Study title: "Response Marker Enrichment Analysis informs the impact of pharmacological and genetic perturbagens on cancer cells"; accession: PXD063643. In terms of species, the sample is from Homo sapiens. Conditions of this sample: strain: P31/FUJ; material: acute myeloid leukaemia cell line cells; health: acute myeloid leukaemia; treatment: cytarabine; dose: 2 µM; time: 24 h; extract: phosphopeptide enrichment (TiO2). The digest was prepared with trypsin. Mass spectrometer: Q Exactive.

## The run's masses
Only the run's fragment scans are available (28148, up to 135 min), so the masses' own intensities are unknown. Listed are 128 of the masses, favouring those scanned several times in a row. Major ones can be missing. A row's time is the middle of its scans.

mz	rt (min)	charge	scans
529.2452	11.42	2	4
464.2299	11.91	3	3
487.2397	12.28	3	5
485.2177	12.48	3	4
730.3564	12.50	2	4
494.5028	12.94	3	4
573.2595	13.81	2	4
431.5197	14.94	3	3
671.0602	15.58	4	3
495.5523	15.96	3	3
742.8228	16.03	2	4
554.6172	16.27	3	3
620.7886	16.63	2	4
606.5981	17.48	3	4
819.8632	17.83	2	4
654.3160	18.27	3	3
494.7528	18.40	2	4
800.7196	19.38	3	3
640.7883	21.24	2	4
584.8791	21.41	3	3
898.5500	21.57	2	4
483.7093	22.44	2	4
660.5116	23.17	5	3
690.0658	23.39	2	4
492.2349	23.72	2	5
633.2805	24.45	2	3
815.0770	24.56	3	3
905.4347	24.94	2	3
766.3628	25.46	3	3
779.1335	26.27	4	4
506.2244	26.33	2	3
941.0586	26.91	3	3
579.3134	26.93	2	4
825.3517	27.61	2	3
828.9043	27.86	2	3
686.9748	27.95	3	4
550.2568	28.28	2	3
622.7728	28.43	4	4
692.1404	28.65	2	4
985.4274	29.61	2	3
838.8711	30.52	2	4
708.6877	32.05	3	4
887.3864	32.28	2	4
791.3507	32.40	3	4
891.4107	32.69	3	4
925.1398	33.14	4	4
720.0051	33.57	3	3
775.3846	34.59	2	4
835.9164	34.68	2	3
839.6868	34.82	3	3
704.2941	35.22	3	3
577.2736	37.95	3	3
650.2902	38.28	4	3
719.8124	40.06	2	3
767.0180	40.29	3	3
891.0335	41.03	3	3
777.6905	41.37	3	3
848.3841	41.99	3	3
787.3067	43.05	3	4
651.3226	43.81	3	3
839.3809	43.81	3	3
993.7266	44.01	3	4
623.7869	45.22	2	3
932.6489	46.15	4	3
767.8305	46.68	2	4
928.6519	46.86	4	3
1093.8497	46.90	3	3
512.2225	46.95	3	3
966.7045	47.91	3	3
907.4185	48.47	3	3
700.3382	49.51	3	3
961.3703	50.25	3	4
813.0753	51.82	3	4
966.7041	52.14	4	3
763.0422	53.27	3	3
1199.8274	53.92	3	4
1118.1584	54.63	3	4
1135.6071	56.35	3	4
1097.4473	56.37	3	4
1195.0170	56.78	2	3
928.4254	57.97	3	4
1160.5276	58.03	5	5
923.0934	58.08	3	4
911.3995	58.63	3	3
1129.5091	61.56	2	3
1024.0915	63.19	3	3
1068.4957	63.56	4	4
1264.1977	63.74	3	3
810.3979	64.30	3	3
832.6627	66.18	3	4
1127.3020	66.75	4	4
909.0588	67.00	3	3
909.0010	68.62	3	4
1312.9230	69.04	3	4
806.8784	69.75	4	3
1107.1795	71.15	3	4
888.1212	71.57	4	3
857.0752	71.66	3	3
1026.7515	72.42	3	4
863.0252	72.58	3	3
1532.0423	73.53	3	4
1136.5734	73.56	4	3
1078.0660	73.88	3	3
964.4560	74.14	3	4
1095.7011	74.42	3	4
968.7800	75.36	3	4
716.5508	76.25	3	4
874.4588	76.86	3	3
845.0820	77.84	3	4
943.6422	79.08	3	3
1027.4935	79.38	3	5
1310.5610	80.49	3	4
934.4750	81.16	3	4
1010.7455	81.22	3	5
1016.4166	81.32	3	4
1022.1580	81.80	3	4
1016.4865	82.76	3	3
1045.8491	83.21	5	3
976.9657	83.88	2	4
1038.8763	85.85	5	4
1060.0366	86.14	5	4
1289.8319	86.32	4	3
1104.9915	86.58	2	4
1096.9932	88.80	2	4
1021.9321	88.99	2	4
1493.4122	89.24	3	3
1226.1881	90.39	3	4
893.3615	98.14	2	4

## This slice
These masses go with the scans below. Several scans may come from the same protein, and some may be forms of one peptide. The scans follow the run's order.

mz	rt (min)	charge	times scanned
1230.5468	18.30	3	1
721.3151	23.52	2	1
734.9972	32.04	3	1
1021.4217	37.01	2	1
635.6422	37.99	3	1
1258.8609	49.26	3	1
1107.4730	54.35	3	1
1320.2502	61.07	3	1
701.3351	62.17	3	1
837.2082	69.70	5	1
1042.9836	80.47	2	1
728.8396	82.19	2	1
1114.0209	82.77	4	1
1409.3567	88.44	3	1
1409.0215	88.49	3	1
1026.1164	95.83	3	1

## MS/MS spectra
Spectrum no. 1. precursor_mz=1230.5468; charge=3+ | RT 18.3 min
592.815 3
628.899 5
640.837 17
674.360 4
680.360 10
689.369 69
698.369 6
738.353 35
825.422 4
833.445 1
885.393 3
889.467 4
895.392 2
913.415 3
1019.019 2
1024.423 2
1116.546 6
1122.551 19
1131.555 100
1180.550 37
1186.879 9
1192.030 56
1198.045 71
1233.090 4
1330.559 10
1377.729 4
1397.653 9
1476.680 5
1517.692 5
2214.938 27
Matched peaks: 640.837 (y12-98(2+)); 689.369 (y13-98(2+)); 738.353 (y13(2+)); 825.422 (y16-98(2+)); 889.467 (y17-98(2+)); 895.392 (b8-18); 913.415 (b8); 1024.423 (b9-17); 1131.555 (y21-98(2+)); 1180.550 (y21(2+)); 1330.559 (b12); 1377.729 (y13-98); 2214.938 (b20)
Proposed sequence: EVAENQQNQSSDPEEEKGSQPPPAAESQS(+79.97)SLRR
Chance of being right: 0.20
Alternative assignments: EVAENQQNQSSDPEEEKGSQPPPAAESQSS(+79.97)LRR - 0.20; EVAENQQNQSSDPEEEKGSQPPPAAES(+79.97)QSSLRR - 0.20
Protein: Band 4.1-like protein 2 (EPB41L2, O43491), if the peptide is right

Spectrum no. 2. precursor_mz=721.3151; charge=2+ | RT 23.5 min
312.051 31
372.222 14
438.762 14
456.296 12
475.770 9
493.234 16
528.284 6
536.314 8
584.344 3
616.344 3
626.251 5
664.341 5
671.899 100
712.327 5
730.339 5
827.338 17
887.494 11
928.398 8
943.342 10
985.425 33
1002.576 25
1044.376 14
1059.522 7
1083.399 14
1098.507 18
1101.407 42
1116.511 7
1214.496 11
Matched peaks: 372.222 (y3); 528.284 (y5-98); 626.251 (y5); 730.339 (y7-98); 943.342 (y8); 1044.376 (y9); 1083.399 (y10-18); 1101.407 (y10); 1116.511 (y11-98); 1214.496 (y11)
Proposed sequence: LNLGTDSDSS(+79.97)PQK
Chance of being right: 0.80
Alternative assignments: LNLGTDSDS(+79.97)SPQK - 0.20
Protein: Serine/threonine-protein kinase N1 (PKN1, Q16512)

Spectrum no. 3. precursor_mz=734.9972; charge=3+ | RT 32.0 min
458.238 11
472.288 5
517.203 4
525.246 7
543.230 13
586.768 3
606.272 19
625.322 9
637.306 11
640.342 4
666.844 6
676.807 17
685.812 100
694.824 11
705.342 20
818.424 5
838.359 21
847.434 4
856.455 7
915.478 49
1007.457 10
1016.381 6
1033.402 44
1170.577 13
Matched peaks: 458.238 (y8(2+)); 606.272 (y5); 625.322 (y12-98(2+)); 705.342 (y6); 818.424 (y7); 838.359 (b8-18); 915.478 (y8)
Proposed sequence: TPESQPDTPPGT(+79.97)PLVSQDEK
Chance of being right: 0.35
Alternative assignments: TPESQPDT(+79.97)PPGTPLVSQDEK - 0.25; T(+79.97)PESQPDTPPGTPLVSQDEK - 0.20; TPES(+79.97)QPDTPPGTPLVSQDEK - 0.10
Protein: Bifunctional polynucleotide phosphatase/kinase (PNKP, Q96T60)

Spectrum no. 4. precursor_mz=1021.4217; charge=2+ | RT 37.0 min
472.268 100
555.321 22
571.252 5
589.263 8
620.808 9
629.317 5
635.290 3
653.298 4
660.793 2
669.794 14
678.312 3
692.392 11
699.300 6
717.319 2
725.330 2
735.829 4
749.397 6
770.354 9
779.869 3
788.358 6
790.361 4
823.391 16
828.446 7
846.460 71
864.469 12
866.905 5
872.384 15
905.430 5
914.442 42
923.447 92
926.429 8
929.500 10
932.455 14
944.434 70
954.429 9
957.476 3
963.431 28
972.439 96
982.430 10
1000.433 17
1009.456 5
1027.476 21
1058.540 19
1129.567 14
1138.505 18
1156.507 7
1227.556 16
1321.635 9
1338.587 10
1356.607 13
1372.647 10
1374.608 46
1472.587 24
Matched peaks: 555.321 (y5-98); 571.252 (b5-18); 589.263 (b5); 635.290 (y5-18); 653.298 (y5); 678.312 (y12-98(2+)); 717.319 (b6); 735.829 (y13-98(2+)); 749.397 (y7-98); 770.354 (b7-18); 788.358 (b7); 790.361 (y6); 846.460 (y8-98); 872.384 (y15-98(2+)); 926.429 (y8-18); 944.434 (y8); 972.439 (p-98(2+)); 1000.433 (b9-98); 1027.476 (y9-98); 1156.507 (y10-98); 1227.556 (y11-98); 1472.587 (b13-98)
Proposed sequence: LSSWDQAET(+79.97)PGHT(+79.97)PSLR
Chance of being right: 0.85
Alternative assignments: LSSWDQAET(+79.97)PGHTPS(+79.97)LR - 0.15
Protein: Splicing factor 3B subunit 1 (SF3B1, O75533)

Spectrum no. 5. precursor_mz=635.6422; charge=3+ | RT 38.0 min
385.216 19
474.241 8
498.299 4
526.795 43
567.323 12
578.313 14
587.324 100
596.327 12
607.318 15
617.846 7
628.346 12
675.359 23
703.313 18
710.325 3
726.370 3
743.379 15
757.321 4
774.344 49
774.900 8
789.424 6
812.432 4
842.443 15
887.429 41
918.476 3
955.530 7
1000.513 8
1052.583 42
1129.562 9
Matched peaks: 526.795 (y9(2+)); 617.846 (y11-98(2+)); 628.346 (y5); 675.359 (y12-98(2+)); 743.379 (y6); 842.443 (y7); 955.530 (y8); 1052.583 (y9)
Proposed sequence: ETNLDS(+79.97)LPLVDTHSKR
Chance of being right: 0.90
Protein: Vimentin (VIM, P08670)

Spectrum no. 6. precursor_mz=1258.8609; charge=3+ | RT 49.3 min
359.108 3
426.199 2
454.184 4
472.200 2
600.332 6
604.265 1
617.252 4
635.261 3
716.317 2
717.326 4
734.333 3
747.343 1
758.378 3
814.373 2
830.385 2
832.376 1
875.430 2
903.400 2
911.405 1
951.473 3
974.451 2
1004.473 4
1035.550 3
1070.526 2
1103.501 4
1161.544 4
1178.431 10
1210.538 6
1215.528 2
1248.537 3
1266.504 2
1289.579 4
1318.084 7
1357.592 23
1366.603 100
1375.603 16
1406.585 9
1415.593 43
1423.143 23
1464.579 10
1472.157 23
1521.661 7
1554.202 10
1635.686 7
Matched peaks: 454.184 (b4-18); 472.200 (b4); 617.252 (b5-18); 635.261 (b5); 716.317 (b6-18); 734.333 (b6); 747.343 (y5); 830.385 (b7-17); 875.430 (y6); 1004.473 (y7); 1248.537 (y9); 1415.593 (y22-98(2+)); 1464.579 (y22(2+)); 1521.661 (y24-98(2+))
Proposed sequence: ENDLYVLPPLQEEEKHS(+79.97)S(+79.97)EEEDEKEWQER
Chance of being right: 0.90
Protein: DNA excision repair protein ERCC-5 (ERCC5, P28715)

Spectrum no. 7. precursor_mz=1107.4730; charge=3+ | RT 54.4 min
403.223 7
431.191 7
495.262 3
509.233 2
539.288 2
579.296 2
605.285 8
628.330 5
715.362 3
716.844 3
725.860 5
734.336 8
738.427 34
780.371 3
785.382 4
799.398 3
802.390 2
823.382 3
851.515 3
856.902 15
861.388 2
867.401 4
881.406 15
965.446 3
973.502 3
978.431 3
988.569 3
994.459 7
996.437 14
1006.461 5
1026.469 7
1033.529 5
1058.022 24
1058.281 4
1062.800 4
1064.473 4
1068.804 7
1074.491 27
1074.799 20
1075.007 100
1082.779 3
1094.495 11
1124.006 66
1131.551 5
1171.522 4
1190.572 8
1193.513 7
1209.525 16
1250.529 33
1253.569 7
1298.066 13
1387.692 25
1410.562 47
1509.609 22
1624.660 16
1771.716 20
Matched peaks: 403.223 (y3); 605.285 (y5); 628.330 (b5); 715.362 (b6); 716.844 (b12-18(2+)); 725.860 (b12(2+)); 734.336 (y6); 785.382 (b7-17); 799.398 (b13(2+)); 802.390 (b7); 856.902 (b14(2+)); 881.406 (y7); 965.446 (b8); 978.431 (y8-18); 996.437 (y8); 1006.461 (b17-17(2+)); 1064.473 (y18-98(2+)); 1074.491 (p-98(3+)); 1094.495 (b9); 1193.513 (y10-98); 1209.525 (b10); 1250.529 (y11-98); 1410.562 (y12-98); 1509.609 (y13-98); 1624.660 (y14-98); 1771.716 (y15-98)
Proposed sequence: KEEQLSSYEDKLFDVC(+57.02)GS(+79.97)QDFESDLDR with an M+1 precursor
Chance of being right: 0.99
Protein: DNA repair protein RAD50 (RAD50, Q92878)

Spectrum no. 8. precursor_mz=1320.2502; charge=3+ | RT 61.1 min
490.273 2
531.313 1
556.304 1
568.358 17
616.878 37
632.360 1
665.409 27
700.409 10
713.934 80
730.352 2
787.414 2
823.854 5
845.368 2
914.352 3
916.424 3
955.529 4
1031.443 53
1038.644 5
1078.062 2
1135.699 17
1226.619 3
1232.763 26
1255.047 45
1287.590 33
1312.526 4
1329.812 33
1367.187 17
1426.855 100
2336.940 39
Matched peaks: 490.273 (y4); 568.358 (y10(2+)); 616.878 (y11(2+)); 665.409 (y12(2+)); 700.409 (y6); 713.934 (y13(2+)); 916.424 (b8); 955.529 (y18(2+)); 1031.443 (b9); 1038.644 (y9); 1135.699 (y10); 1232.763 (y11); 1287.590 (p-98(3+)); 1312.526 (b12-98); 1329.812 (y12); 1426.855 (y13)
Proposed sequence: ADDFPVRDDPS(+79.97)DVT(+79.97)DEDEGPAEPPPPPKLPLPAFR
Chance of being right: 0.90
Protein: Rab-like protein 6 (RABL6, Q3YEC7)

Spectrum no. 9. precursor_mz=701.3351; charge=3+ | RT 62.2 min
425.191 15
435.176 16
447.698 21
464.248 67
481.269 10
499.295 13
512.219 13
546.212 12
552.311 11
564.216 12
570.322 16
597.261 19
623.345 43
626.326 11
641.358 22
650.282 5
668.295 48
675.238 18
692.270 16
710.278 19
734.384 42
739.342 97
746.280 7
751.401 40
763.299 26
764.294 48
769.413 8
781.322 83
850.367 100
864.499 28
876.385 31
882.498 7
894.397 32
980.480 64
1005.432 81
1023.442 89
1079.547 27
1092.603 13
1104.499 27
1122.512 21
Matched peaks: 425.191 (y8-18(2+)); 564.216 (b5-17); 570.322 (y6-98); 597.261 (y5); 641.358 (y7-98); 650.282 (y6-18); 668.295 (y6); 692.270 (b6-18); 710.278 (b6); 739.342 (y7); 763.299 (b7-18); 764.294 (b7-17); 769.413 (y8-98); 781.322 (b7); 850.367 (y8-17); 876.385 (b8-18); 882.498 (y9-98); 894.397 (b8); 980.480 (y9); 1005.432 (b9-18); 1023.442 (b9); 1079.547 (y10); 1104.499 (b10-18); 1122.512 (b10)
Proposed sequence: QMGYTEAIEVIQAASS(+79.97)PVK
Chance of being right: 0.85
Alternative assignments: QMGYTEAIEVIQAAS(+79.97)SPVK - 0.10
Protein: Nuclear factor NF-kappa-B p105 subunit (NFKB1, P19838)

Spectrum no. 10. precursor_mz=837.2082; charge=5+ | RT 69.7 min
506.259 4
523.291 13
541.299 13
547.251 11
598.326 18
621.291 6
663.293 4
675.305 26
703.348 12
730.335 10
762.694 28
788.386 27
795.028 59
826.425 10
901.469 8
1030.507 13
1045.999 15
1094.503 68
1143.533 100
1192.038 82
Matched peaks: 506.259 (int(PPPVD)); 523.291 (b5-18); 541.299 (b5); 598.326 (y5); 621.291 (int(PPPVDD)); 730.335 (y19(3+)); 795.028 (y21(3+)); 826.425 (b8); 1045.999 (y19-98(2+)); 1094.503 (y20-98(2+)); 1143.533 (y20(2+)); 1192.038 (y21(2+))
Proposed sequence: EALNIIGDISTSTVSTPVPPPVDDTWLQSASSHS(+79.97)PTPQR with an M+1 precursor
Chance of being right: 0.35
Alternative assignments: EALNIIGDISTSTVSTPVPPPVDDTWLQSASS(+79.97)HSPTPQR with an M+1 precursor - 0.05; EALNIIGDISTSTVSTPVPPPVDDTWLQSAS(+79.97)SHSPTPQR with an M+1 precursor - 0.05; EALNIIGDISTSTVSTPVPPPVDDTWLQS(+79.97)ASSHSPTPQR with an M+1 precursor - 0.05
Protein: Dynamin-2 (DNM2, P50570), if the peptide is right

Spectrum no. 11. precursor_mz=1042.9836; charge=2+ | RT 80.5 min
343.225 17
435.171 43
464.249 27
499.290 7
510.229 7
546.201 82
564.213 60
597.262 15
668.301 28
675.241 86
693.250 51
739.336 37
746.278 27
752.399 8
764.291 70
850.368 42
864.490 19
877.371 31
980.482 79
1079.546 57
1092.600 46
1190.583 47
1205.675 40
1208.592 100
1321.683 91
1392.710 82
Against scan 9, the neutral mass is about 17.03 Da lighter. Shared peaks include scan 9's y5, y6, y7, y9 and y10. Moved by the same mass: that scan's b6 to 693.250, b7 to 764.291, b8 to 877.371.
Matched peaks: 499.290 (y5-98); 510.229 (y4); 546.201 (b5-18); 564.213 (b5); 597.262 (y5); 668.301 (y6); 675.241 (b6-18); 693.250 (b6); 739.336 (y7); 746.278 (b7-18); 764.291 (b7); 850.368 (y8-17); 877.371 (b8); 980.482 (y9); 1079.546 (y10); 1190.583 (y11-18); 1208.592 (y11); 1321.683 (y12); 1392.710 (y13)
Proposed sequence: (-17.03)-QMGYTEAIEVIQAASS(+79.97)PVK
Chance of being right: 0.95
Alternative assignments: (-17.03)-QMGYTEAIEVIQAAS(+79.97)SPVK - 0.05
Protein: Nuclear factor NF-kappa-B p105 subunit (NFKB1, P19838)

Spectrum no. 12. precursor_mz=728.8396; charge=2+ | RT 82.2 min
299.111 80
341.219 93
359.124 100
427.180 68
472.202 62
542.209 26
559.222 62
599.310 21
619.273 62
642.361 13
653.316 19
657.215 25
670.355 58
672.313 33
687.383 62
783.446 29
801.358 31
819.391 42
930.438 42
Matched peaks: 341.219 (b3); 472.202 (int(LNED)); 657.215 (y5); 670.355 (b6-17); 672.313 (y6-98); 687.383 (b6); 783.446 (b7-17); 819.391 (y7-98)
Proposed sequence: LNLAQFLNEDLS(+79.97)
Chance of being right: 0.90
Protein: Condensin complex subunit 3 (NCAPG, Q9BPX3)

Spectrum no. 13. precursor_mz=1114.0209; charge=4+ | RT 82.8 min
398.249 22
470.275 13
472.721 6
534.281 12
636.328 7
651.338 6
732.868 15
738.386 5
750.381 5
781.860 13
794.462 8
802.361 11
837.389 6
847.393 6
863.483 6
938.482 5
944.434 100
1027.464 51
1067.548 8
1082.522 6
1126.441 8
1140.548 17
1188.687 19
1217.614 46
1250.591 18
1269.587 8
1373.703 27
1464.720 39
Matched peaks: 470.275 (int(PPFK)); 472.721 (y8(2+)); 732.868 (y13-98(2+)); 781.860 (y13(2+)); 944.434 (y8); 1027.464 (y17(2+)); 1140.548 (y10-98)
Proposed sequence: (-17.03)-QVVPPFKPNISGEFGLDNFDSQFTNEPVQLT(+79.97)PDDDDIVR
Chance of being right: 0.60
Protein: Protein kinase C iota type (PRKCI, P41743), if the peptide is right

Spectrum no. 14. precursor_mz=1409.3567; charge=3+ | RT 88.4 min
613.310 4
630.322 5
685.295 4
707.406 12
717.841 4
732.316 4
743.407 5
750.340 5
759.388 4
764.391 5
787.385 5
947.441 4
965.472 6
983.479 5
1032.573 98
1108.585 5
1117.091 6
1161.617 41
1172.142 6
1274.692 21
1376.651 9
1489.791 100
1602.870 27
Matched peaks: 630.322 (int(PALSNF)); 685.295 (b6); 707.406 (y6); 983.479 (b9-98); 1032.573 (y9); 1161.617 (y10); 1274.692 (y11); 1489.791 (y13); 1602.870 (y14)
Proposed sequence: EPVEETTKS(+79.97)PSDVNISAQPALSNFISQLEPEVFNSLVK with an M+2 precursor
Chance of being right: 0.25
Alternative assignments: EPVEETTKSPSDVNISAQPALS(+79.97)NFISQLEPEVFNSLVK with an M+2 precursor - 0.10; EPVEETTKSPSDVNIS(+79.97)AQPALSNFISQLEPEVFNSLVK with an M+2 precursor - 0.05; EPVEETTKSPS(+79.97)DVNISAQPALSNFISQLEPEVFNSLVK with an M+2 precursor - 0.05
Protein: Protein TASOR (TASOR, Q9UK61), if the peptide is right

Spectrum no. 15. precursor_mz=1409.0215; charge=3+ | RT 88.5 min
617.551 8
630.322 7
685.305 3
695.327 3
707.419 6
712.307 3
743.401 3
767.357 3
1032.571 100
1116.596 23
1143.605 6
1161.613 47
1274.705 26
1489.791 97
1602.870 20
Matched peaks: 630.322 (int(PALSNF)); 685.305 (b6); 707.419 (y6); 1032.571 (y9); 1116.596 (y20(2+)); 1143.605 (y10-18); 1161.613 (y10); 1274.705 (y11); 1489.791 (y13); 1602.870 (y14)
Proposed sequence: EPVEETTKS(+79.97)PSDVNISAQPALSNFISQLEPEVFNSLVK with an M+1 precursor
Chance of being right: 0.30
Alternative assignments: EPVEETTKSPSDVNIS(+79.97)AQPALSNFISQLEPEVFNSLVK with an M+1 precursor - 0.10; EPVEETTKSPS(+79.97)DVNISAQPALSNFISQLEPEVFNSLVK with an M+1 precursor - 0.10
Protein: Protein TASOR (TASOR, Q9UK61), if the peptide is right

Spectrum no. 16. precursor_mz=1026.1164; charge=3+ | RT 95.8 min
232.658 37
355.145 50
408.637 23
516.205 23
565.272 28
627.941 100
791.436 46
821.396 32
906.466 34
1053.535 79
Matched peaks: 565.272 (y4); 791.436 (y6); 821.396 (y13(2+)); 906.466 (y7); 1053.535 (y8)
Proposed sequence: EY(+79.97)GSTSSIDVQGMPEQSFFDILNEFR
Chance of being right: 0.35
Alternative assignments: EYGS(+79.97)TSSIDVQGMPEQSFFDILNEFR - 0.05; EYGSTS(+79.97)SIDVQGMPEQSFFDILNEFR - 0.05; EYGSTSS(+79.97)IDVQGMPEQSFFDILNEFR - 0.05
Protein: Signal-induced proliferation-associated 1-like protein 3 (SIPA1L3, O60292), if the peptide is right

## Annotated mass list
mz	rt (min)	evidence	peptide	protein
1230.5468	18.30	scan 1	EVAENQQNQSSDPEEEKGSQPPPAAESQS(+79.97)SLRR (only a guess)	EPB41L2, if the peptide is right
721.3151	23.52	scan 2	LNLGTDSDSS(+79.97)PQK (site uncertain)	PKN1
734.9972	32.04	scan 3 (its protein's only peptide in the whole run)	TPESQPDTPPGT(+79.97)PLVSQDEK (site uncertain)	PNKP (rests on one peptide)
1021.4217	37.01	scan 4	LSSWDQAET(+79.97)PGHT(+79.97)PSLR (site uncertain)	SF3B1
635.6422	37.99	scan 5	ETNLDS(+79.97)LPLVDTHSKR	VIM
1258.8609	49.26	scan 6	ENDLYVLPPLQEEEKHS(+79.97)S(+79.97)EEEDEKEWQER	ERCC5
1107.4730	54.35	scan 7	KEEQLSSYEDKLFDVC(+57.02)GS(+79.97)QDFESDLDR with an M+1 precursor	RAD50
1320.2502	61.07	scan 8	ADDFPVRDDPS(+79.97)DVT(+79.97)DEDEGPAEPPPPPKLPLPAFR	RABL6
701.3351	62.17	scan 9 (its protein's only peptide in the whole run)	QMGYTEAIEVIQAASS(+79.97)PVK (site uncertain)	NFKB1 (rests on one peptide)
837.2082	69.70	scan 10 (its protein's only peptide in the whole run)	EALNIIGDISTSTVSTPVPPPVDDTWLQSASSHS(+79.97)PTPQR with an M+1 precursor (only a guess)	DNM2, if the peptide is right (rests on one peptide)
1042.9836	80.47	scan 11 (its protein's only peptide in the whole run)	(-17.03)-QMGYTEAIEVIQAASS(+79.97)PVK (site uncertain)	NFKB1 (rests on one peptide)
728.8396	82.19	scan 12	LNLAQFLNEDLS(+79.97)	NCAPG
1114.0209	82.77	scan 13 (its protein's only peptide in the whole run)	(-17.03)-QVVPPFKPNISGEFGLDNFDSQFTNEPVQLT(+79.97)PDDDDIVR (uncertain)	PRKCI, if the peptide is right (rests on one peptide)
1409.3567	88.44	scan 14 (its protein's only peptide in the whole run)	EPVEETTKS(+79.97)PSDVNISAQPALSNFISQLEPEVFNSLVK with an M+2 precursor (only a guess)	TASOR, if the peptide is right (rests on one peptide)
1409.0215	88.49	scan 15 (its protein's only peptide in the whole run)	EPVEETTKS(+79.97)PSDVNISAQPALSNFISQLEPEVFNSLVK with an M+1 precursor (only a guess)	TASOR, if the peptide is right (rests on one peptide)
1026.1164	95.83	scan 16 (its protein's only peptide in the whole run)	EY(+79.97)GSTSSIDVQGMPEQSFFDILNEFR (only a guess)	SIPA1L3, if the peptide is right (rests on one peptide)